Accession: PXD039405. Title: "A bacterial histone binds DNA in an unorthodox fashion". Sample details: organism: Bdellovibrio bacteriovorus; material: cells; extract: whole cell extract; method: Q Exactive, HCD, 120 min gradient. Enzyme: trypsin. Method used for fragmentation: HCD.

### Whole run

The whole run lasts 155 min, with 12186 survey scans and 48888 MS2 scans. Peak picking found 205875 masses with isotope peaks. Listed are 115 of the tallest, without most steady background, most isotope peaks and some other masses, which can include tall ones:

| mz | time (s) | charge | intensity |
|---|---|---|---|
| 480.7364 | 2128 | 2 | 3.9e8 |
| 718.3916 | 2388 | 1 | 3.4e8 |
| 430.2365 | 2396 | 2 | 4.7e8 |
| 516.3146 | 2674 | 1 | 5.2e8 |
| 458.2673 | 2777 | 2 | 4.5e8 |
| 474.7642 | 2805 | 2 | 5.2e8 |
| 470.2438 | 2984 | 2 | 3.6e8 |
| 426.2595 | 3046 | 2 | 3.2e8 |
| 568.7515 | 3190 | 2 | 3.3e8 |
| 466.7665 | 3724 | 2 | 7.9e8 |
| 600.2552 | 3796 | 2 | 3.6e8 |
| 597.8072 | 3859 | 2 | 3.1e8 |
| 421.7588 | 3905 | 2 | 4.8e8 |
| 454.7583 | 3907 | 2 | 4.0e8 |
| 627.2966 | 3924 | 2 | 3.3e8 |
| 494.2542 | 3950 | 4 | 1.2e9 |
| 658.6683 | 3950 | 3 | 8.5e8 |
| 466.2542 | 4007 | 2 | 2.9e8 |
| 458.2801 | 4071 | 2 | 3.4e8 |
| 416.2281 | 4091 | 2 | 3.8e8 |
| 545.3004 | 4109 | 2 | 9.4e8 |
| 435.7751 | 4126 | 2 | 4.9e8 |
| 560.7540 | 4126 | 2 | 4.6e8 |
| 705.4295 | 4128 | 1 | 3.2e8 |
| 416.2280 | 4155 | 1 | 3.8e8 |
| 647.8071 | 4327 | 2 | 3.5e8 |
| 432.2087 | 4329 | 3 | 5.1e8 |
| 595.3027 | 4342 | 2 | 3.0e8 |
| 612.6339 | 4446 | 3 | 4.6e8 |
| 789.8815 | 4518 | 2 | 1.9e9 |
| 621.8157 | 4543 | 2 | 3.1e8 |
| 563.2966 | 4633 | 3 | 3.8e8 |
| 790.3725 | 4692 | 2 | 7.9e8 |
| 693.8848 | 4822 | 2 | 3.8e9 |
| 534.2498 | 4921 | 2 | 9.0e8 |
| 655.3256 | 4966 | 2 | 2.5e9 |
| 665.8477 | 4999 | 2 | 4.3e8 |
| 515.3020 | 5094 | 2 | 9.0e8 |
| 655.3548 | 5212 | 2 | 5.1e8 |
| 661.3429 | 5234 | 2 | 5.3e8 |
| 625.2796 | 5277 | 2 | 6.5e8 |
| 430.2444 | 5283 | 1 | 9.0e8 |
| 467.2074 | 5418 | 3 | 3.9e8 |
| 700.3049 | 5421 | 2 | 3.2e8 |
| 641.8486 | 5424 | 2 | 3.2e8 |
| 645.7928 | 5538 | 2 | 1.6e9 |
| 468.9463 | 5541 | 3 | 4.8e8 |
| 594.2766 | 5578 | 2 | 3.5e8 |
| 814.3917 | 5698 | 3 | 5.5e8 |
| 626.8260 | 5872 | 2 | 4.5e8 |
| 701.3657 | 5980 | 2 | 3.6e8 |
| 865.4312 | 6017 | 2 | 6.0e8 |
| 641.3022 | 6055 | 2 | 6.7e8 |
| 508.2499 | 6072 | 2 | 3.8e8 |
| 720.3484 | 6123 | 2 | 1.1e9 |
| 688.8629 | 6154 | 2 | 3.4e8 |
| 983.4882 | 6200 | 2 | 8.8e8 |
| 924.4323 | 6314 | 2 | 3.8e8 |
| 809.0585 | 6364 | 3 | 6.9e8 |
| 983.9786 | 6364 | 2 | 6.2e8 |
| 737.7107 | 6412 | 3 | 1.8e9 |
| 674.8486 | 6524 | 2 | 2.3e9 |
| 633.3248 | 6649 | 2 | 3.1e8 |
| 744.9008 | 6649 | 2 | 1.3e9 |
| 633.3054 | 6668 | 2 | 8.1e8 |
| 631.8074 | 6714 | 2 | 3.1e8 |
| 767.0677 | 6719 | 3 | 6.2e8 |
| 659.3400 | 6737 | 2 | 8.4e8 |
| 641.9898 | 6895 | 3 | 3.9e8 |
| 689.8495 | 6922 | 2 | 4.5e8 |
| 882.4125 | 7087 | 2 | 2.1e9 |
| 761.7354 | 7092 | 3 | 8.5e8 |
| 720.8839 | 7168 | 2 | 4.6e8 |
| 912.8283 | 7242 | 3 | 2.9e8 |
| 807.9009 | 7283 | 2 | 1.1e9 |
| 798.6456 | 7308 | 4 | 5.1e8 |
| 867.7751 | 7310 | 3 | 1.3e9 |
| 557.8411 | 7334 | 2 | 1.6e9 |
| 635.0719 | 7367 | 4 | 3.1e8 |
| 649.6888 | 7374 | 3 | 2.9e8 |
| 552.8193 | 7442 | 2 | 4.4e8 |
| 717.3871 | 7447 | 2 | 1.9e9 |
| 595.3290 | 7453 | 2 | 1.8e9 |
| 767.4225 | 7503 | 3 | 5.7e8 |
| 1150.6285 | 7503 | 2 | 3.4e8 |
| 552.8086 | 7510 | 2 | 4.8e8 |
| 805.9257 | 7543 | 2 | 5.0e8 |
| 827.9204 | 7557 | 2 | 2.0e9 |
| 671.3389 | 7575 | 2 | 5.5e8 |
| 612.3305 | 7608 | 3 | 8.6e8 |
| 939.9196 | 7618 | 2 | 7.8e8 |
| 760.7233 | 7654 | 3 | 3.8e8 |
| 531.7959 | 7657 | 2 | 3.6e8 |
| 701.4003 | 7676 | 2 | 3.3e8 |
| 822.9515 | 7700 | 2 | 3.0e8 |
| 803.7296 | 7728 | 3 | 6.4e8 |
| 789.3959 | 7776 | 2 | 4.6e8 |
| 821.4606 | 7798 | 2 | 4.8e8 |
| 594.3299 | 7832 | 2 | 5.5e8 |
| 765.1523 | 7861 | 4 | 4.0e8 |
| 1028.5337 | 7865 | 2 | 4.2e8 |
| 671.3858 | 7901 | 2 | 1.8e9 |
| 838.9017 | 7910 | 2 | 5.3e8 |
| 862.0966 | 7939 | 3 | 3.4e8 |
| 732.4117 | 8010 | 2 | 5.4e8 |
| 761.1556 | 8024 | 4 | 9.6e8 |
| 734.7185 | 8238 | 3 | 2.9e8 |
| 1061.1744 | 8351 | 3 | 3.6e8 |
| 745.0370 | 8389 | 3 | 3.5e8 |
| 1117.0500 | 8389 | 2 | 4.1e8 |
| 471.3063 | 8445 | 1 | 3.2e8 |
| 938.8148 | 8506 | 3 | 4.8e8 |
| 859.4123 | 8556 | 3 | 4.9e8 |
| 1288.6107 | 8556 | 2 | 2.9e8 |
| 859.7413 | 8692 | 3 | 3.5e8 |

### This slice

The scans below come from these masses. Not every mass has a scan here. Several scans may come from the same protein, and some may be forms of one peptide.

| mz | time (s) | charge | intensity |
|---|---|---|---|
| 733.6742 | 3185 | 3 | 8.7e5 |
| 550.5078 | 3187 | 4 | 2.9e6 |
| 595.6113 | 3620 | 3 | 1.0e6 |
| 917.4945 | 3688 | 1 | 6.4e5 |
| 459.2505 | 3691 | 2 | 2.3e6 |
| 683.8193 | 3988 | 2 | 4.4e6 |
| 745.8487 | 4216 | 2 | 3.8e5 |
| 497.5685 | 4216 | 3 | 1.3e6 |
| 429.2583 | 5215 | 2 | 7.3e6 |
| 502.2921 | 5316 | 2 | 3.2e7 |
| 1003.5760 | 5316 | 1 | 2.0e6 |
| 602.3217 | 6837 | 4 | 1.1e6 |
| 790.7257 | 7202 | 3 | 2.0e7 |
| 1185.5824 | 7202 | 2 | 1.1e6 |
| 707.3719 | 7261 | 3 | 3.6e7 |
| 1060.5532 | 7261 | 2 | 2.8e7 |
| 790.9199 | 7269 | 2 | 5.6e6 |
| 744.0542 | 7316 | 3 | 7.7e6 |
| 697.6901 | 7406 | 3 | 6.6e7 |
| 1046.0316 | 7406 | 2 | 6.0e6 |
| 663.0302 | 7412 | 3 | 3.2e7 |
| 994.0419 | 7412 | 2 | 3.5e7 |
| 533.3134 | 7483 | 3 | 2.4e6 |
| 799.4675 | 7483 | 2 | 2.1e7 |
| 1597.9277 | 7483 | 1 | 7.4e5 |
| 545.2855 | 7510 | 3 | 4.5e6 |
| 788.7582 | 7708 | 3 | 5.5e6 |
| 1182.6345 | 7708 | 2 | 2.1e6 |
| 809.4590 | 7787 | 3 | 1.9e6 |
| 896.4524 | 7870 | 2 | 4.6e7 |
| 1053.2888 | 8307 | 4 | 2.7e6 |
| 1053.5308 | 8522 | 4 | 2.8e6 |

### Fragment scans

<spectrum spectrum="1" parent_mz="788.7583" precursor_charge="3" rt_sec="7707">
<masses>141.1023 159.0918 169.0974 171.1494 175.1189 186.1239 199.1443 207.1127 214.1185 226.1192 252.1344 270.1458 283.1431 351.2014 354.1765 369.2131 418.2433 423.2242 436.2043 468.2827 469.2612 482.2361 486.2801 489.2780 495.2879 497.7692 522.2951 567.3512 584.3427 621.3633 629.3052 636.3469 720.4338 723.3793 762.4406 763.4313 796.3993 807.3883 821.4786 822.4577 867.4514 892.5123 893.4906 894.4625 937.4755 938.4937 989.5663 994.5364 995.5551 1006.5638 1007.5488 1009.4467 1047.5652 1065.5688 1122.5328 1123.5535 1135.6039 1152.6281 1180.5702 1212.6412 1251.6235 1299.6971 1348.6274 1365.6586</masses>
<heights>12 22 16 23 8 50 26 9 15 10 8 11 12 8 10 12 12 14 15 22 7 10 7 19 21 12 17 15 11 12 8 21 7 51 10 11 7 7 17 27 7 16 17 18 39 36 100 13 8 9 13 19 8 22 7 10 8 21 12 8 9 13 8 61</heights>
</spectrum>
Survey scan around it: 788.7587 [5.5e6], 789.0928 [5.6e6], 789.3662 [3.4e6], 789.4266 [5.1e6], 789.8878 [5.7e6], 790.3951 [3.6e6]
Best candidate: VVLGGSAPQGAGAFYPATVVVFEK (99%)
Fragment matches: [(171.1494, "a2"), (199.1443, "b2"), (252.1344, "internal PAT-H2O"), (270.1458, "internal PAT"), (283.1431, "internal PQG"), (354.1765, "internal APQG"), (369.2131, "internal PATV"), (423.2242, "y3"), (468.2827, "internal PATVV"), (482.2361, "internal PQGAGA"), (486.2801, "y9-H2O^2+"), (495.2879, "y9^2+"), (522.2951, "y4"), (567.3512, "internal PATVVV"), (584.3427, "b7"), (621.3633, "y5"), (720.4338, "y6"), (821.4786, "y7"), (892.5123, "y8"), (989.5663, "y9"), (994.5364, "b12"), (1047.5652, "b13-H2O"), (1065.5688, "b13"), (1135.6039, "y10-NH3"), (1152.6281, "y10"), (1212.6412, "b14"), (1299.6971, "y11")]

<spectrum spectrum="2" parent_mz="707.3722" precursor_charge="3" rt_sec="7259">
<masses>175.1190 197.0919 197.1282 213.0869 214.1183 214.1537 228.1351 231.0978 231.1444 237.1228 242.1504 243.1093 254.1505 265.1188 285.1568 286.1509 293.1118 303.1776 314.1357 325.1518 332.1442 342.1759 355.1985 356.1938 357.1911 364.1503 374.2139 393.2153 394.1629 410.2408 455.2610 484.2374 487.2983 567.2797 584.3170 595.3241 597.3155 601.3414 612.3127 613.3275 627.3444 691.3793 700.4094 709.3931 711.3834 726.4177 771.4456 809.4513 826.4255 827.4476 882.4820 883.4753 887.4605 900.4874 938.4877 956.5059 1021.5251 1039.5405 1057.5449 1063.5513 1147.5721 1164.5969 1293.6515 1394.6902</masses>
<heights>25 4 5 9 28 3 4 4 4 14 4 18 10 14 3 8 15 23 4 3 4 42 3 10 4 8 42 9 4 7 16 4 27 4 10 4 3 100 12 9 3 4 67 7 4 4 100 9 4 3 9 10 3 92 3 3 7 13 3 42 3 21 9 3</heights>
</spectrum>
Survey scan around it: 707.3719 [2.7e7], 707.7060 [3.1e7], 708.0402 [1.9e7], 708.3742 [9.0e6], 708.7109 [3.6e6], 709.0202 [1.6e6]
Best candidate: VNQIGTLTETYEAVNLAQR (99%)
Fragment matches: [(175.1190, "y1"), (197.0919, "b2-NH3"), (213.0869, "internal TE-H2O"), (214.1183, "b2"), (214.1537, "internal QI-CO"), (228.1351, "internal NL"), (231.0978, "internal TE"), (237.1228, "internal TY-CO"), (242.1504, "internal QI"), (243.1093, "internal NQ"), (265.1188, "internal TY"), (285.1568, "internal AVN"), (286.1509, "y2-NH3"), (293.1118, "internal YE"), (303.1776, "y2"), (314.1357, "internal TET-H2O"), (325.1518, "b3-NH3"), (332.1442, "internal TET"), (342.1759, "b3"), (356.1938, "internal NQI"), (357.1911, "y3-NH3"), (364.1503, "internal YEA"), (374.2139, "y3"), (394.1629, "internal ETY"), (455.2610, "b4"), (487.2983, "y4"), (584.3170, "y5-NH3"), (595.3241, "b6-H2O"), (601.3414, "y5"), (613.3275, "b6"), (700.4094, "y6"), (709.3931, "b7-NH3"), (726.4177, "b7"), (771.4456, "y7"), (809.4513, "b8-H2O"), (882.4820, "y8-H2O"), (900.4874, "y8"), (938.4877, "b9-H2O"), (956.5059, "b9"), (1039.5405, "b10-H2O"), (1057.5449, "b10"), (1063.5513, "y9"), (1147.5721, "y10-NH3"), (1164.5969, "y10"), (1293.6515, "y11"), (1394.6902, "y12")]

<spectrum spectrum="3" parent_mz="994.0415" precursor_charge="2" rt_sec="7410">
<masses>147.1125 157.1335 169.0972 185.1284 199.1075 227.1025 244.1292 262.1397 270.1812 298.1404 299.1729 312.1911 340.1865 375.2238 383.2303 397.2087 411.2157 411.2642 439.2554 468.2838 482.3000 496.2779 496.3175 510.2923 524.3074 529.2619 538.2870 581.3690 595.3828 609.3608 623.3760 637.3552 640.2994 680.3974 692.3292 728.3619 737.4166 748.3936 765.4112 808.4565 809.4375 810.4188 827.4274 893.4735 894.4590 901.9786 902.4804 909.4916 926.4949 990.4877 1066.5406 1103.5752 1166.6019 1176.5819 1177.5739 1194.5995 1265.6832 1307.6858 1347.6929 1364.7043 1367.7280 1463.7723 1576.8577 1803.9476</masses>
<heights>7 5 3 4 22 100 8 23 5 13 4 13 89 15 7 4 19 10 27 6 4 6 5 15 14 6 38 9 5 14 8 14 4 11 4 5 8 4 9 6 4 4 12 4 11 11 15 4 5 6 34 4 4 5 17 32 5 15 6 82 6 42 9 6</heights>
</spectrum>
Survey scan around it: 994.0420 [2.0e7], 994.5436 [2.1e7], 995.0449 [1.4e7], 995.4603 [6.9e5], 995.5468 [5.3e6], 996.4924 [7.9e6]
Best candidate: IAPEIVGLQATEQVYIDK (99%)
Fragment matches: [(147.1125, "y1"), (157.1335, "a2"), (169.0972, "internal AP"), (185.1284, "b2"), (199.1075, "internal PE-CO"), (227.1025, "internal PE"), (244.1292, "y2-H2O"), (262.1397, "y2"), (270.1812, "internal IVG"), (298.1404, "internal APE"), (299.1729, "internal GLQ"), (340.1865, "internal PEI"), (375.2238, "y3"), (439.2554, "internal PEIV"), (496.2779, "internal PEIVG"), (524.3074, "b5"), (538.2870, "y4"), (595.3828, "a6"), (609.3608, "internal PEIVGL"), (623.3760, "b6"), (637.3552, "y5"), (680.3974, "b7"), (748.3936, "y6-NH3"), (765.4112, "y6"), (893.4735, "y16-NH3^2+"), (894.4590, "y7"), (901.9786, "y16^2+"), (902.4804, "y16^2+ M+1"), (1066.5406, "y9"), (1176.5819, "y10-H2O"), (1177.5739, "y10-NH3"), (1194.5995, "y10"), (1307.6858, "y11"), (1364.7043, "y12"), (1463.7723, "y13"), (1576.8577, "y14")]

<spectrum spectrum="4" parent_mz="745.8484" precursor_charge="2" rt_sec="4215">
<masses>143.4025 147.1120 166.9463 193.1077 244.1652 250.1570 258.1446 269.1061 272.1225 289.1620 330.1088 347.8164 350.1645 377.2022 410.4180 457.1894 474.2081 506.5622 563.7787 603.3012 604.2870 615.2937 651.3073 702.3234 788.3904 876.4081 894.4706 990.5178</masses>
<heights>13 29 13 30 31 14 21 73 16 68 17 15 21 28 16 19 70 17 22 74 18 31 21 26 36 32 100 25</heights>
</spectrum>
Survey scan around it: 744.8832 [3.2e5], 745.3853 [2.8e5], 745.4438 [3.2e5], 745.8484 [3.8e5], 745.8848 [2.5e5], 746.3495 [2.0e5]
Best candidate: SYNHLSWPETEK (99%)
Fragment matches: [(147.1120, "y1"), (258.1446, "y2-H2O"), (377.2022, "y3"), (457.1894, "internal PETE"), (563.7787, "y9^2+"), (603.3012, "y5"), (615.2937, "b5"), (702.3234, "b6"), (876.4081, "y7")]

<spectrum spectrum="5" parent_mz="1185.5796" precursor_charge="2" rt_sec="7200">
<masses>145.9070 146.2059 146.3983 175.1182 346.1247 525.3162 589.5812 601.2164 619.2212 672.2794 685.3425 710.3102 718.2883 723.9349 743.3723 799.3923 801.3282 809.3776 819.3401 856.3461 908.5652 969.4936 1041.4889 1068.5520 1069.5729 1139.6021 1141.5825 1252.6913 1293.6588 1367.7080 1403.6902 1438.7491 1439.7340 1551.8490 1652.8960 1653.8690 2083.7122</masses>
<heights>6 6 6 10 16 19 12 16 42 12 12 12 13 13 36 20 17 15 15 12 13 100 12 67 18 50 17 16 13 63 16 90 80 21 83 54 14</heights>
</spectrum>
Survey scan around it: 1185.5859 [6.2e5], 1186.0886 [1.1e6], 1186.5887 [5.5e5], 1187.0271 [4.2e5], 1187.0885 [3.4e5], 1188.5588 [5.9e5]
Best candidate: SGETEDVTIADLAVGLNC(cam)HQIK (99%)
Fragment matches: [(346.1247, "internal TED"), (525.3162, "y4"), (601.2164, "b6-H2O"), (619.2212, "b6"), (685.3425, "y5"), (718.2883, "b7"), (799.3923, "y6"), (801.3282, "b8-H2O"), (819.3401, "b8"), (969.4936, "y8"), (1068.5520, "y9"), (1139.6021, "y10"), (1252.6913, "y11"), (1367.7080, "y12"), (1438.7491, "y13"), (1551.8490, "y14"), (1652.8960, "y15")]

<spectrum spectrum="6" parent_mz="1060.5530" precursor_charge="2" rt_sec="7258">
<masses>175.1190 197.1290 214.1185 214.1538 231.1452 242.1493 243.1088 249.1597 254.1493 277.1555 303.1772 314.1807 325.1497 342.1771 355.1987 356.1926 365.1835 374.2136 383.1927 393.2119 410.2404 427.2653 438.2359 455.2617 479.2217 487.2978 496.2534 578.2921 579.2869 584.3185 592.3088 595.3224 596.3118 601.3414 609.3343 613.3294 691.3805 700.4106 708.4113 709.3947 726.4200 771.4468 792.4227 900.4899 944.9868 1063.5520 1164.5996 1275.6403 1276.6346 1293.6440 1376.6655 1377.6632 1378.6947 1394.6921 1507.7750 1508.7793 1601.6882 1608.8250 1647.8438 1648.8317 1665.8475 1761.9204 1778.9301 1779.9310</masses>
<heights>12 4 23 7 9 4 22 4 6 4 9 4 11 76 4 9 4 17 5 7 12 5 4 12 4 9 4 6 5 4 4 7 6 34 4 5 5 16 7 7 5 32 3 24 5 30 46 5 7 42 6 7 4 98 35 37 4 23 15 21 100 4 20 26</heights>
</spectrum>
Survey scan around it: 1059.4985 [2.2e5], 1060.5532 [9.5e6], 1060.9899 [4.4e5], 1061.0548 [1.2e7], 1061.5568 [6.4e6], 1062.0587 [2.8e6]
Same neutral mass as scan 2, at another charge and at about the same time. Recurring here: scan 2's y5, y6, y7, y8, y9, y10, y11 and y12.
Best candidate: VNQIGTLTETYEAVNLAQR (99%)
Fragment matches: [(175.1190, "y1"), (214.1185, "b2"), (214.1538, "internal QI-CO"), (242.1493, "internal QI"), (243.1088, "internal NQ"), (303.1772, "y2"), (314.1807, "a3"), (325.1497, "b3-NH3"), (342.1771, "b3"), (356.1926, "internal NQI"), (374.2136, "y3"), (427.2653, "a4"), (438.2359, "b4-NH3"), (455.2617, "b4"), (487.2978, "y4"), (584.3185, "y5-NH3"), (595.3224, "b6-H2O"), (601.3414, "y5"), (613.3294, "b6"), (700.4106, "y6"), (709.3947, "b7-NH3"), (726.4200, "b7"), (771.4468, "y7"), (900.4899, "y8"), (944.9868, "y17-H2O^2+"), (1063.5520, "y9"), (1164.5996, "y10"), (1275.6403, "y11-H2O"), (1276.6346, "y11-H2O M+1"), (1293.6440, "y11"), (1377.6632, "y12-NH3"), (1394.6921, "y12"), (1507.7750, "y13"), (1508.7793, "y13 M+1"), (1608.8250, "y14"), (1647.8438, "y15-H2O"), (1648.8317, "y15-NH3"), (1665.8475, "y15"), (1778.9301, "y16"), (1779.9310, "y16 M+1")]

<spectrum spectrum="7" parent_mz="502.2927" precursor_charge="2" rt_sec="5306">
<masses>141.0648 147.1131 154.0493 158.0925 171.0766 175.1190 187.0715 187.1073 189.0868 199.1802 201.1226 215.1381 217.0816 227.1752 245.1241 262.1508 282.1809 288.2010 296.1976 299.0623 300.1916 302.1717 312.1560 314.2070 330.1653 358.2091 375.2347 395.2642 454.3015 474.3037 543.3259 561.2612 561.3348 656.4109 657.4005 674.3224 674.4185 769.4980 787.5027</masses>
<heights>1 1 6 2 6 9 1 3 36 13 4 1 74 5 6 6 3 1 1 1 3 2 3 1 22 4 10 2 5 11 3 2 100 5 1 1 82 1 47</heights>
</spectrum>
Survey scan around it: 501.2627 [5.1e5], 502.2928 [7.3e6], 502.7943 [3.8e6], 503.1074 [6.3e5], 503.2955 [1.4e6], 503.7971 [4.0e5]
Best candidate: SEIISVISR (99%)
Fragment matches: [(158.0925, "y1-NH3"), (175.1190, "y1"), (187.1073, "internal SV"), (189.0868, "a2"), (199.1802, "internal II-CO"), (201.1226, "internal IS"), (217.0816, "b2"), (227.1752, "internal II"), (245.1241, "y2-NH3"), (262.1508, "y2"), (282.1809, "internal ISV-H2O"), (296.1976, "internal IIS-H2O"), (300.1916, "internal ISV"), (302.1717, "a3"), (312.1560, "b3-H2O"), (314.2070, "internal IIS"), (330.1653, "b3"), (358.2091, "y3-NH3"), (375.2347, "y3"), (474.3037, "y4"), (543.3259, "y5-H2O"), (561.3348, "y5"), (656.4109, "y6-H2O"), (674.4185, "y6"), (769.4980, "y7-H2O"), (787.5027, "y7")]

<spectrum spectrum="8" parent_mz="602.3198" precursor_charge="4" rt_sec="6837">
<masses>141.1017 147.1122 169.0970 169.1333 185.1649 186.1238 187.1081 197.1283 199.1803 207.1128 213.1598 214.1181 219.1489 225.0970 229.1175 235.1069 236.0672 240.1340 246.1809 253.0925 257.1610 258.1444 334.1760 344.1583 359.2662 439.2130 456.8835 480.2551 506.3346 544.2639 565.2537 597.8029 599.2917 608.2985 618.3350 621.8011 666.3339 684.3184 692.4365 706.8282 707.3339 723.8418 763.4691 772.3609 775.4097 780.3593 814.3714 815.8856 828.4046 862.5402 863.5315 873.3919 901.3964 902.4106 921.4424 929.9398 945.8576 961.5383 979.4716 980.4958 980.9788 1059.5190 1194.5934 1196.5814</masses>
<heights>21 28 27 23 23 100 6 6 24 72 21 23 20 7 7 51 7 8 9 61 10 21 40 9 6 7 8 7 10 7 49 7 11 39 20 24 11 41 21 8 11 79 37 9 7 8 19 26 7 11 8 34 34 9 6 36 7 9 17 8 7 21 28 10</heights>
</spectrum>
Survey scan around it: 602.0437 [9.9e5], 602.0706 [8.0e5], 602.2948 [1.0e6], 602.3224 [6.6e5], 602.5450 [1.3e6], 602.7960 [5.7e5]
Best candidate: DHPEVHREEIFGPVASVFIVK at M+1 (99%)
Fragment matches: [(147.1122, "y1"), (225.0970, "a2"), (240.1340, "internal VAS-H2O"), (246.1809, "y2"), (253.0925, "b2"), (258.1444, "internal VAS"), (334.1760, "internal SVF"), (359.2662, "y3"), (506.3346, "y4"), (565.2537, "b9^2+"), (621.8011, "b10^2+"), (692.4365, "y6"), (723.8418, "b12^2+"), (763.4691, "y7"), (772.3609, "b13^2+"), (862.5402, "y8")]

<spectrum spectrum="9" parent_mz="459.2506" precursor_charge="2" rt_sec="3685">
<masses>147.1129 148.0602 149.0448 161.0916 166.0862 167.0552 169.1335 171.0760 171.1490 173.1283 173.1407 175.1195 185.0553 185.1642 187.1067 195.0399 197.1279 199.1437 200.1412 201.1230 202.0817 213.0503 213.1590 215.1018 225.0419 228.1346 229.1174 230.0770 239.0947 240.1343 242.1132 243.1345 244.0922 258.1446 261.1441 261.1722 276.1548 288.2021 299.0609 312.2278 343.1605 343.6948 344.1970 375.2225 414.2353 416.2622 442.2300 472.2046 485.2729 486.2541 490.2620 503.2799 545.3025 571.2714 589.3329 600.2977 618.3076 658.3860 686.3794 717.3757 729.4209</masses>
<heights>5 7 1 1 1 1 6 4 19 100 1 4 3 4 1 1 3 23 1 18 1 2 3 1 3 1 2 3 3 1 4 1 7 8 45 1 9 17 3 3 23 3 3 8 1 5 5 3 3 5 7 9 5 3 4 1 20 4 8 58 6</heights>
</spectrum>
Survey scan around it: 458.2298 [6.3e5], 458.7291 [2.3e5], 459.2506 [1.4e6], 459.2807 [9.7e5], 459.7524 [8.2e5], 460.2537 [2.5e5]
Best candidate: SIVDQVEK (99%)
Fragment matches: [(147.1129, "y1"), (173.1283, "a2"), (185.1642, "internal IV-CO"), (187.1067, "internal VD-CO"), (201.1230, "b2"), (213.1590, "internal IV"), (215.1018, "internal VD"), (228.1346, "internal QV"), (229.1174, "internal VE"), (244.0922, "internal DQ"), (258.1446, "y2-H2O"), (276.1548, "y2"), (343.1605, "internal VDQ"), (375.2225, "y3"), (442.2300, "internal VDQV"), (472.2046, "internal DQVE"), (485.2729, "y4-H2O"), (486.2541, "y4-NH3"), (503.2799, "y4"), (600.2977, "y5-H2O"), (618.3076, "y5"), (717.3757, "y6")]

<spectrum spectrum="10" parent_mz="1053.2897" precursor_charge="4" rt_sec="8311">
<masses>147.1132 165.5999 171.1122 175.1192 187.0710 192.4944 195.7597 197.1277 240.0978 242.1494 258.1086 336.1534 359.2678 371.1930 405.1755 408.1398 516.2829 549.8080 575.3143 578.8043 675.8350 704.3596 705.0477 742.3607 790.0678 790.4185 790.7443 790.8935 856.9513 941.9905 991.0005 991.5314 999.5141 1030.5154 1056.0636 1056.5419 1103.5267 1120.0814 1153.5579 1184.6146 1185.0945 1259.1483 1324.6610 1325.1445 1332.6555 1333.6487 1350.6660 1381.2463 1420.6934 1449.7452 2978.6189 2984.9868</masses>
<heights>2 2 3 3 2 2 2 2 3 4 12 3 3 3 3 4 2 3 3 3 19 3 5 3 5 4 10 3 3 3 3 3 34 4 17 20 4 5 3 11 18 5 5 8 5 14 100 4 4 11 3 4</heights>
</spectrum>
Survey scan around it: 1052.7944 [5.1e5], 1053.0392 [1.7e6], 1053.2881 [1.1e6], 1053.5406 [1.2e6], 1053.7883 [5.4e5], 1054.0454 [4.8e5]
Best candidate: LPVPLMNVLNGGAHANNGLDIQEFMIVPTVNNSYAESLR at M+2 (90%)
Fragment matches: [(171.1122, "internal GL"), (175.1192, "y1"), (197.1277, "internal PV"), (240.0978, "internal QE-H2O"), (242.1494, "internal IQ"), (258.1086, "internal QE"), (371.1930, "internal IQE"), (405.1755, "internal QEF"), (575.3143, "y5"), (675.8350, "y12^2+"), (856.9513, "b17^2+"), (941.9905, "b19^2+"), (991.0005, "b20-NH3^2+"), (999.5141, "b20^2+"), (1056.0636, "b21^2+"), (1120.0814, "b22^2+"), (1184.6146, "b23^2+"), (1332.6555, "y12-H2O"), (1333.6487, "y12-NH3"), (1350.6660, "y12"), (1449.7452, "y13")]

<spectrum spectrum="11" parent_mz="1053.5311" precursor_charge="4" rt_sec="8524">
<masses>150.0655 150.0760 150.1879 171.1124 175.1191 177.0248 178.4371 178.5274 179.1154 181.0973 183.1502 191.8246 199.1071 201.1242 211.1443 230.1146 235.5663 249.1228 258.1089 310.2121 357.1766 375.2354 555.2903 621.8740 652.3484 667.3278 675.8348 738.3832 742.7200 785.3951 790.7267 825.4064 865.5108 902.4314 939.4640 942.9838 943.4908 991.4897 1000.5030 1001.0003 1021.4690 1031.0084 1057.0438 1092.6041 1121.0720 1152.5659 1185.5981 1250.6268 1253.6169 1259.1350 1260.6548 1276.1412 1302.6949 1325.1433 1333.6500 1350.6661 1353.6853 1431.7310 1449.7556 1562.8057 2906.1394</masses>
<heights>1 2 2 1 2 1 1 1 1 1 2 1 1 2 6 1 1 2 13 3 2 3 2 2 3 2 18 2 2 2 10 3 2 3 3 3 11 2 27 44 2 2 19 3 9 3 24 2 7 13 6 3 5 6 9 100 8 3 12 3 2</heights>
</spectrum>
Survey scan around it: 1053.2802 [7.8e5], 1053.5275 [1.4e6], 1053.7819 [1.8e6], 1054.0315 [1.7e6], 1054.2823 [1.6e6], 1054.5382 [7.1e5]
Best candidate: LPVPLMNVLN(deam)GGAHANNGLDIQEFMIVPTVNNSYAESLR at M+2 (60%); or LPVPLMNVLNGGAHANN(deam)GLDIQEFMIVPTVNNSYAESLR at M+2 (15%); or LPVPLMN(deam)VLNGGAHANNGLDIQEFMIVPTVNNSYAESLR at M+2 (10%)
Fragment matches (first sequence): [(171.1124, "internal GL"), (175.1191, "y1"), (179.1154, "y3-H2O^2+"), (181.0973, "internal PT-H2O"), (183.1502, "a2"), (199.1071, "internal PT"), (201.1242, "internal TV"), (211.1443, "b2"), (230.1146, "internal QE-CO"), (258.1089, "internal QE"), (310.2121, "b3"), (357.1766, "internal DIQ"), (375.2354, "y3"), (652.3484, "internal PVPLMN"), (667.3278, "y12-NH3^2+"), (675.8348, "y12^2+"), (738.3832, "y6"), (825.4064, "y7"), (939.4640, "y8"), (991.4897, "b20-NH3^2+"), (1000.5030, "y37^4+"), (1092.6041, "b10"), (1152.5659, "y10"), (1253.6169, "y11"), (1260.6548, "b13-NH3"), (1333.6500, "y37^3+"), (1350.6661, "y12"), (1353.6853, "y24-H2O^2+"), (1431.7310, "y13-H2O"), (1449.7556, "y13"), (1562.8057, "y14")]

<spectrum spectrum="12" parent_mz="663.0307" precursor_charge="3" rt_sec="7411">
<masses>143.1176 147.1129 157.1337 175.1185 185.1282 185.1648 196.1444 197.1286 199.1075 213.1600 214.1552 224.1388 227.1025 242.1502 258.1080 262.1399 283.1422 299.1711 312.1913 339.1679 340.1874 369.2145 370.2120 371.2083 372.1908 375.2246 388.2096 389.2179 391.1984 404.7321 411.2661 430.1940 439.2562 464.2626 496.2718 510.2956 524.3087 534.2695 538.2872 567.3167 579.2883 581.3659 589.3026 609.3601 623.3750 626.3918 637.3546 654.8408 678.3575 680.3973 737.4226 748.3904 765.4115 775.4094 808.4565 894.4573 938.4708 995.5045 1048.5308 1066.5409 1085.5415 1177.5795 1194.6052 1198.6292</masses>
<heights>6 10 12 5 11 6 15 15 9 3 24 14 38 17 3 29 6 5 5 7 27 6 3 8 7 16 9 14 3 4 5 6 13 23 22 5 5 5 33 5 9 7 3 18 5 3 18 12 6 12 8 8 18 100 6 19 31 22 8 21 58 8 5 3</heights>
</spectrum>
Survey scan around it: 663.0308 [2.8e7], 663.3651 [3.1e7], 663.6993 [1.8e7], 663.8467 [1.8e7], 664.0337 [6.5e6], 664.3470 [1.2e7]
The same neutral mass as scan 3, at another charge and at about the same time. Shared peaks include that scan's y2, y3, y4, y5, y6, y7, y9 and y10.
Best candidate: IAPEIVGLQATEQVYIDK (99%)
Fragment matches: [(147.1129, "y1"), (157.1337, "a2"), (185.1282, "b2"), (262.1399, "y2"), (299.1711, "internal GLQ"), (340.1874, "internal PEI"), (375.2246, "y3"), (391.1984, "internal QVY"), (430.1940, "internal QATE"), (439.2562, "internal PEIV"), (524.3087, "b5"), (538.2872, "y4"), (609.3601, "internal PEIVGL"), (623.3750, "b6"), (637.3546, "y5"), (680.3973, "b7"), (748.3904, "y6-NH3"), (765.4115, "y6"), (894.4573, "y7"), (995.5045, "y8"), (1048.5308, "y9-H2O"), (1066.5409, "y9"), (1177.5795, "y10-NH3"), (1194.6052, "y10")]

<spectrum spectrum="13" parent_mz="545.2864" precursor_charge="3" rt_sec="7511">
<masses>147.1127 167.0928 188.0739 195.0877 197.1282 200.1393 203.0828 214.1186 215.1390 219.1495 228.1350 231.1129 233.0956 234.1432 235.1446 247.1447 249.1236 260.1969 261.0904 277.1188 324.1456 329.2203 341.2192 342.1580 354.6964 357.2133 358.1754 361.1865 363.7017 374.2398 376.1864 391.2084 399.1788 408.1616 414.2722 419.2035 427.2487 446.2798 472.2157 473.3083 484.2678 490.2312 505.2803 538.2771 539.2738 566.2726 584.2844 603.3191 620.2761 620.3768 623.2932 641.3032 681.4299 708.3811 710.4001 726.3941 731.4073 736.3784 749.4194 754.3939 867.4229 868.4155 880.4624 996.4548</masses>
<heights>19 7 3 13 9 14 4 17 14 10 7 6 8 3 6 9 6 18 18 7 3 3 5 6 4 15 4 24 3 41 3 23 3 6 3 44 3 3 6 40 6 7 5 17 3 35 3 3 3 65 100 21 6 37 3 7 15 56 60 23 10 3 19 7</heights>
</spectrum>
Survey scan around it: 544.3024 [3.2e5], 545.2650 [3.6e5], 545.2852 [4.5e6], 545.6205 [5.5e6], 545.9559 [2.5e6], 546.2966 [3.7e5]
Best candidate: ELGHFGIMEFVNIK (99%)
Fragment matches: [(147.1127, "y1"), (167.0928, "internal GH-CO"), (195.0877, "internal GH"), (200.1393, "internal NI-CO"), (214.1186, "internal VN"), (215.1390, "a2"), (219.1495, "internal FV-CO"), (228.1350, "internal NI"), (233.0956, "internal ME-CO"), (247.1447, "internal FV"), (249.1236, "internal EF-CO"), (260.1969, "y2"), (261.0904, "internal ME"), (277.1188, "internal EF"), (342.1580, "internal GHF"), (357.2133, "y3-NH3"), (358.1754, "internal EFV-H2O"), (361.1865, "internal FVN"), (374.2398, "y3"), (376.1864, "internal EFV"), (399.1788, "internal GHFG"), (408.1616, "internal MEF"), (419.2035, "b4-H2O"), (473.3083, "y4"), (490.2312, "internal EFVN"), (566.2726, "b5-H2O"), (584.2844, "b5"), (620.3768, "y5"), (623.2932, "b6-H2O"), (641.3032, "b6"), (726.3941, "a7"), (731.4073, "y6-H2O"), (736.3784, "b7-H2O"), (749.4194, "y6"), (754.3939, "b7"), (867.4229, "b8-H2O"), (880.4624, "y7"), (996.4548, "b9-H2O")]

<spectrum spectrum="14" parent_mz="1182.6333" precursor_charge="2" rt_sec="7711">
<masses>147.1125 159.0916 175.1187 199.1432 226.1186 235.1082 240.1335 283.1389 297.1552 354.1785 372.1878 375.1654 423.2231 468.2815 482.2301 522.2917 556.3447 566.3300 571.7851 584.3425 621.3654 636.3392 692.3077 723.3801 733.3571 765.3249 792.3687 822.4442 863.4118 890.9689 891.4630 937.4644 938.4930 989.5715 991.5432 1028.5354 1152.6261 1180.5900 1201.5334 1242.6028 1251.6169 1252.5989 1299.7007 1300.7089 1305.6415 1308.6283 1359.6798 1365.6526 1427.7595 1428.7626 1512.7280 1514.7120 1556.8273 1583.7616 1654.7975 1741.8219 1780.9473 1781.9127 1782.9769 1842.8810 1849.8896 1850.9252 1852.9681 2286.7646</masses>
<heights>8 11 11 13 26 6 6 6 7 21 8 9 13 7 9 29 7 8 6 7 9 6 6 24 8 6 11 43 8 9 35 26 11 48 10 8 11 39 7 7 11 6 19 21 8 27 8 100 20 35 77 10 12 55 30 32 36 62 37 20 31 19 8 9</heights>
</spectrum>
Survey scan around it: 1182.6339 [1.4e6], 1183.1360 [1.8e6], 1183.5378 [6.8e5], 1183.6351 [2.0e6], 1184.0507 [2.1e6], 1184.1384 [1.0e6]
The same neutral mass as scan 1, in a different charge state and at about the same time. The peaks in common include scan 1's b2, b7, y3, y4, y5, y9, y10 and y11.
Best candidate: VVLGGSAPQGAGAFYPATVVVFEK (90%)
Fragment matches: [(147.1125, "y1"), (199.1432, "b2"), (423.2231, "y3"), (522.2917, "y4"), (556.3447, "a7"), (566.3300, "b7-H2O"), (584.3425, "b7"), (621.3654, "y5"), (890.9689, "y17^2+"), (989.5715, "y9"), (1152.6261, "y10"), (1299.7007, "y11"), (1300.7089, "y11 M+1"), (1427.7595, "y13"), (1428.7626, "y13 M+1"), (1780.9473, "y17")]

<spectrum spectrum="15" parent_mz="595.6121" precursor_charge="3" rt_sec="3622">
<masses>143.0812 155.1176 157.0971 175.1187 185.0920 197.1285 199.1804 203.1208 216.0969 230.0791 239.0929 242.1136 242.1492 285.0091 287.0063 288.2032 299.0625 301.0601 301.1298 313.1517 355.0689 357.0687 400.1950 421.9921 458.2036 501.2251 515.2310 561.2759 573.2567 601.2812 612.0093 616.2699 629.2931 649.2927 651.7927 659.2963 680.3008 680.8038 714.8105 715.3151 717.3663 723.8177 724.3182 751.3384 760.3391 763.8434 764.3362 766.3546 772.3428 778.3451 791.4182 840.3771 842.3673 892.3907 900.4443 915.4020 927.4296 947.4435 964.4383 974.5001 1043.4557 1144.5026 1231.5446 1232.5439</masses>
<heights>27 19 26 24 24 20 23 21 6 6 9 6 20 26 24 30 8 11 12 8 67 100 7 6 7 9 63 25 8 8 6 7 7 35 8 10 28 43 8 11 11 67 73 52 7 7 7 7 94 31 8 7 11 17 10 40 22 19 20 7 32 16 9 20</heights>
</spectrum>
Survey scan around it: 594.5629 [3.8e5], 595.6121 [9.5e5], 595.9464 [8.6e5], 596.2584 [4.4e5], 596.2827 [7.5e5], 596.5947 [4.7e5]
Best candidate: no confident match

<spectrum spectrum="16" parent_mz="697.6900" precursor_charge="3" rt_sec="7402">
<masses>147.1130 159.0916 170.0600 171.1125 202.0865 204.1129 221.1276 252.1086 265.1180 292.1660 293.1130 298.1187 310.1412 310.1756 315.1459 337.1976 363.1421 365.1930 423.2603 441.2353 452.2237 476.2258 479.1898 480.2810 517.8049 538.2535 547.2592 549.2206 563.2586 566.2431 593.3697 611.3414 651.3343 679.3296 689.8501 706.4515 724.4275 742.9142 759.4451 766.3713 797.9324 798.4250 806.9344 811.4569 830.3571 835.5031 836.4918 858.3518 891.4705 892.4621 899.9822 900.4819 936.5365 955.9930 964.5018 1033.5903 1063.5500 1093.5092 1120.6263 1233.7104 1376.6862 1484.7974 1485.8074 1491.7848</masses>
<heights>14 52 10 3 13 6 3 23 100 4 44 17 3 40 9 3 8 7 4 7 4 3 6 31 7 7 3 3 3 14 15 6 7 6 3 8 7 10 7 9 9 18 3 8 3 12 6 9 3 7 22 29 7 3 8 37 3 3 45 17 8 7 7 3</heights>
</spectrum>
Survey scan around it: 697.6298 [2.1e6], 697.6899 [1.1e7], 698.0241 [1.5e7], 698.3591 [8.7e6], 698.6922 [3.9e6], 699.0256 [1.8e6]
Best candidate: YEWQGGHISPTELLGIYK (99%)
Fragment matches: [(147.1130, "y1"), (159.0916, "Imm-W"), (171.1125, "internal LG"), (252.1086, "internal GGH"), (265.1180, "a2"), (292.1660, "y2-H2O"), (293.1130, "b2"), (310.1756, "y2"), (315.1459, "internal WQ"), (365.1930, "internal GGHI"), (423.2603, "y3"), (441.2353, "internal PTEL"), (479.1898, "b3"), (480.2810, "y4"), (593.3697, "y5"), (611.3414, "internal PTELLG"), (706.4515, "y6"), (742.9142, "y14^2+"), (797.9324, "y15-H2O^2+"), (798.4250, "y15-NH3^2+"), (806.9344, "y15^2+"), (830.3571, "a7"), (835.5031, "y7"), (858.3518, "b7"), (891.4705, "y16-NH3^2+"), (899.9822, "y16^2+"), (900.4819, "y16^2+ M+1"), (936.5365, "y8"), (955.9930, "y17-NH3^2+"), (964.5018, "y17^2+"), (1033.5903, "y9"), (1120.6263, "y10"), (1233.7104, "y11"), (1484.7974, "y14"), (1485.8074, "y14 M+1")]

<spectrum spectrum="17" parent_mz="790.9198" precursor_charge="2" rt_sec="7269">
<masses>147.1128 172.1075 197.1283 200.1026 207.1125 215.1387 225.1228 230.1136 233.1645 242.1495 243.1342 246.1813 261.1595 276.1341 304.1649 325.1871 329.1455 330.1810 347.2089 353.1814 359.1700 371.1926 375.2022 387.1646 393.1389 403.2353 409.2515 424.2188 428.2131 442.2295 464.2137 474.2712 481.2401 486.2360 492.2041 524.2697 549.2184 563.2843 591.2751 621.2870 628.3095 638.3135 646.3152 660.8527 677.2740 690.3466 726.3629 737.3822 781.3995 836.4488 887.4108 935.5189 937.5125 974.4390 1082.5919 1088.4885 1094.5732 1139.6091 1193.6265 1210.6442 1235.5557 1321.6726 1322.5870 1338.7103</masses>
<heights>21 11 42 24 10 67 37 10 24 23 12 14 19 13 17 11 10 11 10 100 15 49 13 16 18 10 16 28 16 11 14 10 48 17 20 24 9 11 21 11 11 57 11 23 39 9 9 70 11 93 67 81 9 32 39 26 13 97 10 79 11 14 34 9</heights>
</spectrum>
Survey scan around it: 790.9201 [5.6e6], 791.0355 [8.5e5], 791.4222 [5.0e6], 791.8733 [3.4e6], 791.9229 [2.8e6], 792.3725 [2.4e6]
Best candidate: ELQAGFVVVNDYVK (99%)
Fragment matches: [(147.1128, "y1"), (172.1075, "internal QA-CO"), (200.1026, "internal QA"), (215.1387, "a2"), (225.1228, "b2-H2O"), (242.1495, "internal LQ"), (243.1342, "b2"), (246.1813, "y2"), (276.1341, "internal AGF"), (304.1649, "internal GFV"), (329.1455, "internal VND"), (353.1814, "b3-H2O"), (371.1926, "b3"), (375.2022, "internal AGFV"), (393.1389, "internal NDY"), (403.2353, "internal GFVV"), (424.2188, "b4-H2O"), (428.2131, "internal VVND"), (442.2295, "b4"), (481.2401, "b5-H2O"), (524.2697, "y4"), (621.2870, "y5-NH3"), (628.3095, "b6-H2O"), (638.3135, "y5"), (646.3152, "b6"), (660.8527, "y12-H2O^2+"), (737.3822, "y6"), (836.4488, "y7"), (935.5189, "y8"), (1082.5919, "y9"), (1139.6091, "y10"), (1193.6265, "y11-NH3"), (1210.6442, "y11"), (1321.6726, "y12-NH3"), (1338.7103, "y12")]

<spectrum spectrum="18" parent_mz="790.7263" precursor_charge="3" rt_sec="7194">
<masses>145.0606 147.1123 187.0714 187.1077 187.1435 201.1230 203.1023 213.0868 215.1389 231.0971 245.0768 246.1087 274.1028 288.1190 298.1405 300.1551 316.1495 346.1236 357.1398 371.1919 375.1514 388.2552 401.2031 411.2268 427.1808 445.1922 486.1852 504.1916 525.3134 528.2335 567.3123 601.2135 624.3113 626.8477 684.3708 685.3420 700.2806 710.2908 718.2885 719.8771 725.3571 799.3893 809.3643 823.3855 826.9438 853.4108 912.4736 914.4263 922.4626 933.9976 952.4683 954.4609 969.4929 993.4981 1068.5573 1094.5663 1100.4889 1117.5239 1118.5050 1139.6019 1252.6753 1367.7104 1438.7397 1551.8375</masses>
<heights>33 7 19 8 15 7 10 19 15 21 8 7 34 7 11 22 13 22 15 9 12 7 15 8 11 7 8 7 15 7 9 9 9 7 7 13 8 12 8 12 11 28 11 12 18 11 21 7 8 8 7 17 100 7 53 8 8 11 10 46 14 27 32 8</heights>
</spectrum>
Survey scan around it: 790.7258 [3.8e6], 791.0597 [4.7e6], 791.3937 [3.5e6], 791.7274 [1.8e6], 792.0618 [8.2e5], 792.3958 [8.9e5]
The same neutral mass as scan 5, in a different charge state and at about the same time. Shared peaks include that scan's y6, y8, y9, y10, y11, y12, y13 and y14.
Best candidate: SGETEDVTIADLAVGLNC(cam)HQIK (99%)
Fragment matches: [(145.0606, "b2"), (147.1123, "y1"), (187.0714, "internal GE"), (187.1435, "internal TI-CO"), (201.1230, "internal VT"), (203.1023, "internal ET-CO"), (213.0868, "internal ET-H2O"), (215.1389, "internal TI"), (231.0971, "internal ET"), (245.0768, "internal ED"), (246.1087, "a3"), (274.1028, "b3"), (288.1190, "internal GET"), (298.1405, "internal DVT-H2O"), (300.1551, "internal IAD"), (316.1495, "internal DVT"), (346.1236, "internal TED"), (357.1398, "b4-H2O"), (371.1919, "internal ADLA"), (375.1514, "b4"), (388.2552, "y3"), (401.2031, "internal TIAD"), (445.1922, "internal TEDV"), (486.1852, "b5-H2O"), (504.1916, "b5"), (525.3134, "y4"), (601.2135, "b6-H2O"), (626.8477, "y11^2+"), (685.3420, "y5"), (700.2806, "b7-H2O"), (718.2885, "b7"), (719.8771, "y13^2+"), (799.3893, "y6"), (826.9438, "y15^2+"), (912.4736, "y7"), (933.9976, "y17^2+"), (952.4683, "y8-NH3"), (969.4929, "y8"), (1068.5573, "y9"), (1100.4889, "b11-H2O"), (1139.6019, "y10"), (1252.6753, "y11"), (1367.7104, "y12"), (1438.7397, "y13"), (1551.8375, "y14")]

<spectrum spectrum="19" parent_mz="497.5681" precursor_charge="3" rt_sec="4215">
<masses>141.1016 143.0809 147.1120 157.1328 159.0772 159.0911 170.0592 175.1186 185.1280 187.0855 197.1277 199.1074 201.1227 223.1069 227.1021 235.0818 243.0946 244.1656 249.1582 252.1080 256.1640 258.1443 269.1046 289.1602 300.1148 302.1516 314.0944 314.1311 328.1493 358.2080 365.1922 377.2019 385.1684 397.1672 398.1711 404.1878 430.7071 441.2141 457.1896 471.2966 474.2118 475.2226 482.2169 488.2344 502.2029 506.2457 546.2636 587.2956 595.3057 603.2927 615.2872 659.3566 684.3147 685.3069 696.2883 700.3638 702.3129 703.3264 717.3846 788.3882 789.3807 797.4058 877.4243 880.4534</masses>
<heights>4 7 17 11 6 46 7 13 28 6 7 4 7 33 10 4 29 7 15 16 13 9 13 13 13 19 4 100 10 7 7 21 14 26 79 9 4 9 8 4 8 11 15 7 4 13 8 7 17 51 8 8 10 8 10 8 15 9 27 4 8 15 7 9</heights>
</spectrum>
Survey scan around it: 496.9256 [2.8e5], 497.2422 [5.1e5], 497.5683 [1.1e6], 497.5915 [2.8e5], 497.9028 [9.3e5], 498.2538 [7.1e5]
The same neutral mass as scan 4, at another charge and at about the same time. Shared peaks include scan 4's b5, b6, y1, y3 and y5.
Best candidate: SYNHLSWPETEK (99%)
Fragment matches: [(147.1120, "y1"), (159.0911, "Imm-W"), (223.1069, "a2"), (243.0946, "b4-NH3^2+"), (258.1443, "y2-H2O"), (302.1516, "y5^2+"), (328.1493, "internal PET"), (365.1922, "internal NHL"), (377.2019, "y3"), (457.1896, "internal PETE"), (474.2118, "a4"), (488.2344, "y4-H2O"), (502.2029, "b4"), (506.2457, "y4"), (587.2956, "a5"), (603.2927, "y5"), (615.2872, "b5"), (684.3147, "b6-H2O"), (702.3129, "b6"), (789.3807, "y6")]

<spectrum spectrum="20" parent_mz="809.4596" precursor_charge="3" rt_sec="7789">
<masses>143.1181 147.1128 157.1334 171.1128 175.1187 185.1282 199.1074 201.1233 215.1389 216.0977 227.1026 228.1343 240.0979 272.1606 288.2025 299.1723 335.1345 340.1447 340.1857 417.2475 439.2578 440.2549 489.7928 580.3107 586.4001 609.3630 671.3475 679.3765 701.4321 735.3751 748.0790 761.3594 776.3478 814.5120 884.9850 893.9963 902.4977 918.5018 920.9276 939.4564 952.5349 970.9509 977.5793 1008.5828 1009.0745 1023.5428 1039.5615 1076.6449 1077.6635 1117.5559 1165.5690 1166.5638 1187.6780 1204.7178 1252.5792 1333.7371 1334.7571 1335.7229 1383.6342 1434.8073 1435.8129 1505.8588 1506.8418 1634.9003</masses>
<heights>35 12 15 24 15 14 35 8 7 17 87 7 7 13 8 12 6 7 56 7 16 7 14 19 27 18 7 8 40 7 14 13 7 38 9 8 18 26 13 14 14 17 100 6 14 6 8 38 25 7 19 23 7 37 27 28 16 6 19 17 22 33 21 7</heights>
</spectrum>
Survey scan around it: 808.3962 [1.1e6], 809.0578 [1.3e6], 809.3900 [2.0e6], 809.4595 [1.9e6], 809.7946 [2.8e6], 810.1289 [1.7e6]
Against scan 12, the neutral mass is about 439.29 Da heavier. The peaks in common include scan 12's b2. Shifted by that mass: that scan's y1 to 586.4001 (y4 here), y2 to 701.4321 (y5 here), y3 to 814.5120 (y6 here), y4 to 977.5793 (y7 here), y5 to 1076.6449 (y8 here).
Best candidate: IAPEIVGLQATEQVYIDK(cam)ILR (75%)
Fragment matches: [(157.1334, "a2"), (175.1187, "y1"), (185.1282, "b2"), (288.2025, "y2"), (299.1723, "internal GLQ"), (340.1857, "internal PEI"), (439.2578, "internal PEIV"), (586.4001, "y4"), (609.3630, "internal PEIVGL"), (701.4321, "y5"), (814.5120, "y6"), (893.9963, "y15-NH3^2+"), (902.4977, "y15^2+"), (977.5793, "y7"), (1008.5828, "y17^2+"), (1076.6449, "y8"), (1187.6780, "y9-NH3"), (1204.7178, "y9"), (1333.7371, "y10"), (1434.8073, "y11"), (1435.8129, "y11 M+1"), (1505.8588, "y12")]

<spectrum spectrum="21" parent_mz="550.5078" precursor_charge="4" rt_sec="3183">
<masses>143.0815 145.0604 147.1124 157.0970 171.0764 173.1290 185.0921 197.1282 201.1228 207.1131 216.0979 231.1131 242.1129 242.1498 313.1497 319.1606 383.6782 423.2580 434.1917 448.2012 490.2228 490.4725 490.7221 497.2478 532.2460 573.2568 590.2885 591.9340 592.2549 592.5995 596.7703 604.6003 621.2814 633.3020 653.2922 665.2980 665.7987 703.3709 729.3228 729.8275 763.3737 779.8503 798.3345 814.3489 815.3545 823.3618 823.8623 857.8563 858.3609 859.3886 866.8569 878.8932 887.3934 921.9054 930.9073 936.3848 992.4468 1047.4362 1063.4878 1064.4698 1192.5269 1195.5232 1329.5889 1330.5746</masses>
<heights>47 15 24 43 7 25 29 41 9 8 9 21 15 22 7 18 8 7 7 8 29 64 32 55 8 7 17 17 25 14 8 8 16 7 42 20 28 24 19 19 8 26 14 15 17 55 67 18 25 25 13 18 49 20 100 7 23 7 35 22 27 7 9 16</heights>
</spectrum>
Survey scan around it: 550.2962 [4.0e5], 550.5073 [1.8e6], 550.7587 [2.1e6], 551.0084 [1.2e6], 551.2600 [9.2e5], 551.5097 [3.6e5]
Best candidate: AAVPSGASTGAHEAC(cam)ELRDGDK (99%)
Fragment matches: [(143.0815, "b2"), (145.0604, "internal SG"), (147.1124, "y1"), (157.0970, "internal PS-CO"), (185.0921, "internal PS"), (197.1282, "internal VP"), (216.0979, "internal SGA"), (242.1129, "internal PSG"), (242.1498, "b3"), (313.1497, "internal PSGA"), (319.1606, "y3"), (434.1917, "y4"), (490.2228, "y19^4+"), (490.4725, "y19^4+ M+1"), (490.7221, "y19^4+ M+2"), (532.2460, "y9^2+"), (573.2568, "y5-NH3"), (590.2885, "y5"), (591.9340, "y17^3+"), (596.7703, "y10^2+"), (653.2922, "y19^3+"), (665.2980, "y11^2+"), (665.7987, "y11^2+ M+1"), (703.3709, "y6"), (729.3228, "y13^2+"), (729.8275, "y13^2+ M+1"), (779.8503, "y14^2+"), (814.3489, "y15-H2O^2+"), (823.3618, "y15^2+"), (823.8623, "y15^2+ M+1"), (878.8932, "y17-NH3^2+"), (887.3934, "y17^2+"), (921.9054, "y18-H2O^2+"), (930.9073, "y18^2+"), (992.4468, "y8"), (1063.4878, "y9"), (1064.4698, "y21^2+"), (1192.5269, "y10"), (1329.5889, "y11")]

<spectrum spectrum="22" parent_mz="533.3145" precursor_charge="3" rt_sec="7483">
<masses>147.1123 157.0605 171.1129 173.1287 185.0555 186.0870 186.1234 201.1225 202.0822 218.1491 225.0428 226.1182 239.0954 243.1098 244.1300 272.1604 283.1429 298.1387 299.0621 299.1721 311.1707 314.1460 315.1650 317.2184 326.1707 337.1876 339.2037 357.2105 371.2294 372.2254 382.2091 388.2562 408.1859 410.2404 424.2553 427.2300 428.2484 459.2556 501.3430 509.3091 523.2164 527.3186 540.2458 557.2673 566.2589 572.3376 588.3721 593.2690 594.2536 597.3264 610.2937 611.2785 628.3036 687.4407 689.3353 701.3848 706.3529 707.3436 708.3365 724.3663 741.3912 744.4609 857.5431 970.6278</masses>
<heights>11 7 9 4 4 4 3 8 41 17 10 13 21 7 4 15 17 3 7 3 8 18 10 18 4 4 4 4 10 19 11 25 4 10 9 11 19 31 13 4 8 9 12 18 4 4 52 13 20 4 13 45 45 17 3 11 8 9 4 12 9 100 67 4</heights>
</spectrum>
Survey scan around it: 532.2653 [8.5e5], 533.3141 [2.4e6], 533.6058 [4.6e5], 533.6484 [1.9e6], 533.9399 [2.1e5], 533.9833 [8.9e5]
Best candidate: SNLGANAILGVSLAVAK (99%)
Fragment matches: [(147.1123, "y1"), (171.1129, "internal LG"), (185.0555, "b2-NH3"), (186.0870, "internal AN"), (201.1225, "y2-NH3"), (202.0822, "b2"), (218.1491, "y2"), (226.1182, "internal GVS-H2O"), (243.1098, "internal GAN"), (244.1300, "internal GVS"), (272.1604, "internal SLA"), (298.1387, "b3-NH3"), (299.1721, "internal NAI"), (314.1460, "internal GANA"), (315.1650, "b3"), (317.2184, "y3"), (357.2105, "internal LGVS"), (371.2294, "y4-NH3"), (388.2562, "y4"), (501.3430, "y5"), (540.2458, "b6-NH3"), (557.2673, "b6"), (588.3721, "y6"), (610.2937, "b7-H2O"), (611.2785, "b7-NH3"), (628.3036, "b7"), (687.4407, "y7"), (724.3663, "b8-NH3"), (741.3912, "b8"), (744.4609, "y8"), (857.5431, "y9"), (970.6278, "y10")]
Another precursor seems to contribute: APEVVTALIEIPAGSK/3 at m/z 532.31, with y5 459.2556, y6 572.3376, b6 597.3264, y7 701.3848

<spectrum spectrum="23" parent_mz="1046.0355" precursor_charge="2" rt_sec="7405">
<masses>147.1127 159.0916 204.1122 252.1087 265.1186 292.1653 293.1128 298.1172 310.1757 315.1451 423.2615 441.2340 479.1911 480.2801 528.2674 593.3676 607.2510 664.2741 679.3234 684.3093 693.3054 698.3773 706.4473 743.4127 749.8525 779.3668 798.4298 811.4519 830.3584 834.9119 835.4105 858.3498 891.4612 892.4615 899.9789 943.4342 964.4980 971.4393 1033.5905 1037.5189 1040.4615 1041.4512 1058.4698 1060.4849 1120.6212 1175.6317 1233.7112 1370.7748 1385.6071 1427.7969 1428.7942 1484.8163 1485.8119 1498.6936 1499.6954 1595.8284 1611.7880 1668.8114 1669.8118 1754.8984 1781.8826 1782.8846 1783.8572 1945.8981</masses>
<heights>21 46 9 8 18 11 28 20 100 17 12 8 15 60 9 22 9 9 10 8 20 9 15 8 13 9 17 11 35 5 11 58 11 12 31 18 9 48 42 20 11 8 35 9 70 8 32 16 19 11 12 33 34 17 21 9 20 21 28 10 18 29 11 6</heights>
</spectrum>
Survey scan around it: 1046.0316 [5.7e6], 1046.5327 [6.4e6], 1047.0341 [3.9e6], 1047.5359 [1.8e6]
Same neutral mass as scan 16, at another charge and at about the same time. Recurring here: scan 16's y5, y6, y9, y10, y11, y14, y16^2+ and y17^2+.
Best candidate: YEWQGGHISPTELLGIYK (99%)
Fragment matches: [(147.1127, "y1"), (159.0916, "Imm-W"), (252.1087, "internal GGH"), (265.1186, "a2"), (292.1653, "y2-H2O"), (293.1128, "b2"), (310.1757, "y2"), (315.1451, "internal WQ"), (423.2615, "y3"), (441.2340, "internal PTEL"), (479.1911, "b3"), (480.2801, "y4"), (593.3676, "y5"), (607.2510, "b4"), (664.2741, "b5"), (684.3093, "b12-H2O^2+"), (693.3054, "b12^2+"), (706.4473, "y6"), (749.8525, "b13^2+"), (798.4298, "y15-NH3^2+"), (830.3584, "a7"), (834.9119, "b15^2+"), (858.3498, "b7"), (891.4612, "b16^2+"), (899.9789, "y16^2+"), (964.4980, "y17^2+"), (971.4393, "b8"), (1033.5905, "y9"), (1037.5189, "prec-NH3^2+"), (1040.4615, "b9-H2O"), (1041.4512, "b9-NH3"), (1058.4698, "b9"), (1120.6212, "y10"), (1233.7112, "y11"), (1370.7748, "y12"), (1385.6071, "b12"), (1427.7969, "y13"), (1428.7942, "y13 M+1"), (1484.8163, "y14"), (1485.8119, "y14 M+1"), (1498.6936, "b13"), (1499.6954, "b13 M+1"), (1595.8284, "y15-NH3"), (1611.7880, "b14"), (1668.8114, "b15"), (1669.8118, "b15 M+1"), (1781.8826, "b16"), (1782.8846, "b16 M+1")]

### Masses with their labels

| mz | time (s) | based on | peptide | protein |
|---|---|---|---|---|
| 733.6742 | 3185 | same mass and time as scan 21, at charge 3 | AAVPSGASTGAHEAC(cam)ELRDGDK | eno |
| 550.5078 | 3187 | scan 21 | AAVPSGASTGAHEAC(cam)ELRDGDK | eno |
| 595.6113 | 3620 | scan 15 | unlabelled | - |
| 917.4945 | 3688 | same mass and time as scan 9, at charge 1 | SIVDQVEK | gabD |
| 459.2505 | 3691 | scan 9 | SIVDQVEK | gabD |
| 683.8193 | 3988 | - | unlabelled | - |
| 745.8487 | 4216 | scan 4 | SYNHLSWPETEK | gabD |
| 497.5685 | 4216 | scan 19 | SYNHLSWPETEK | gabD |
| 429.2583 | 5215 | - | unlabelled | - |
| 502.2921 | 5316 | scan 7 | SEIISVISR | eno |
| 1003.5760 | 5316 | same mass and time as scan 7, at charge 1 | SEIISVISR | eno |
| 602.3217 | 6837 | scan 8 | DHPEVHREEIFGPVASVFIVK at M+1 | gabD |
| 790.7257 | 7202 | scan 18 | SGETEDVTIADLAVGLNC(cam)HQIK | eno |
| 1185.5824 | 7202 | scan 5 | SGETEDVTIADLAVGLNC(cam)HQIK | eno |
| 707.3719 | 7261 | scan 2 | VNQIGTLTETYEAVNLAQR | eno |
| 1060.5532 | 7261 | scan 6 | VNQIGTLTETYEAVNLAQR | eno |
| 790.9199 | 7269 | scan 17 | ELQAGFVVVNDYVK | gabD |
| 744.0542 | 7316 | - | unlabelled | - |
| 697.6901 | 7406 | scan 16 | YEWQGGHISPTELLGIYK | eno |
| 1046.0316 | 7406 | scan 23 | YEWQGGHISPTELLGIYK | eno |
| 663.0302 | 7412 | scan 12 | IAPEIVGLQATEQVYIDK | eno |
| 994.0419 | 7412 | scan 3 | IAPEIVGLQATEQVYIDK | eno |
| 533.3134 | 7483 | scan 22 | SNLGANAILGVSLAVAK | eno |
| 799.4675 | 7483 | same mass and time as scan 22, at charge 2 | SNLGANAILGVSLAVAK | eno |
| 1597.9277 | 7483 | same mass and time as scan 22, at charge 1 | SNLGANAILGVSLAVAK | eno |
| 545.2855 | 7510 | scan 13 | ELGHFGIMEFVNIK | gabD |
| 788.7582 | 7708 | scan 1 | VVLGGSAPQGAGAFYPATVVVFEK | gabD |
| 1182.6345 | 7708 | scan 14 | VVLGGSAPQGAGAFYPATVVVFEK | gabD |
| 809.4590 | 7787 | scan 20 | IAPEIVGLQATEQVYIDK(cam)ILR (uncertain) | eno, if the peptide is right |
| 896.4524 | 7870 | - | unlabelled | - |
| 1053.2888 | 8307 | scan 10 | LPVPLMNVLNGGAHANNGLDIQEFMIVPTVNNSYAESLR at M+2 | eno |
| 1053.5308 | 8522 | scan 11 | LPVPLMNVLN(deam)GGAHANNGLDIQEFMIVPTVNNSYAESLR at M+2 (uncertain) | eno |

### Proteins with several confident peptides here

- Scans 1, 4, 8, 9, 13, 14, 17 and 19: 6 peptides of Succinate-semialdehyde dehydrogenase (NADP+) (gabD, Q6MLS9). These scans cover residues 17-28, 304-311, 319-363, 398-411 and 429-442 of its 449 residues.
- Scans 2, 3, 5, 6, 7, 10, 11, 12, 16, 18, 21, 22 and 23: 8 peptides of Enolase (eno, Q6MPQ2). These scans cover residues 2-10, 35-56, 75-92, 104-120, 142-180, 254-271, 336-354 and 365-386 of its 422 residues. Scan 20 may belong here too.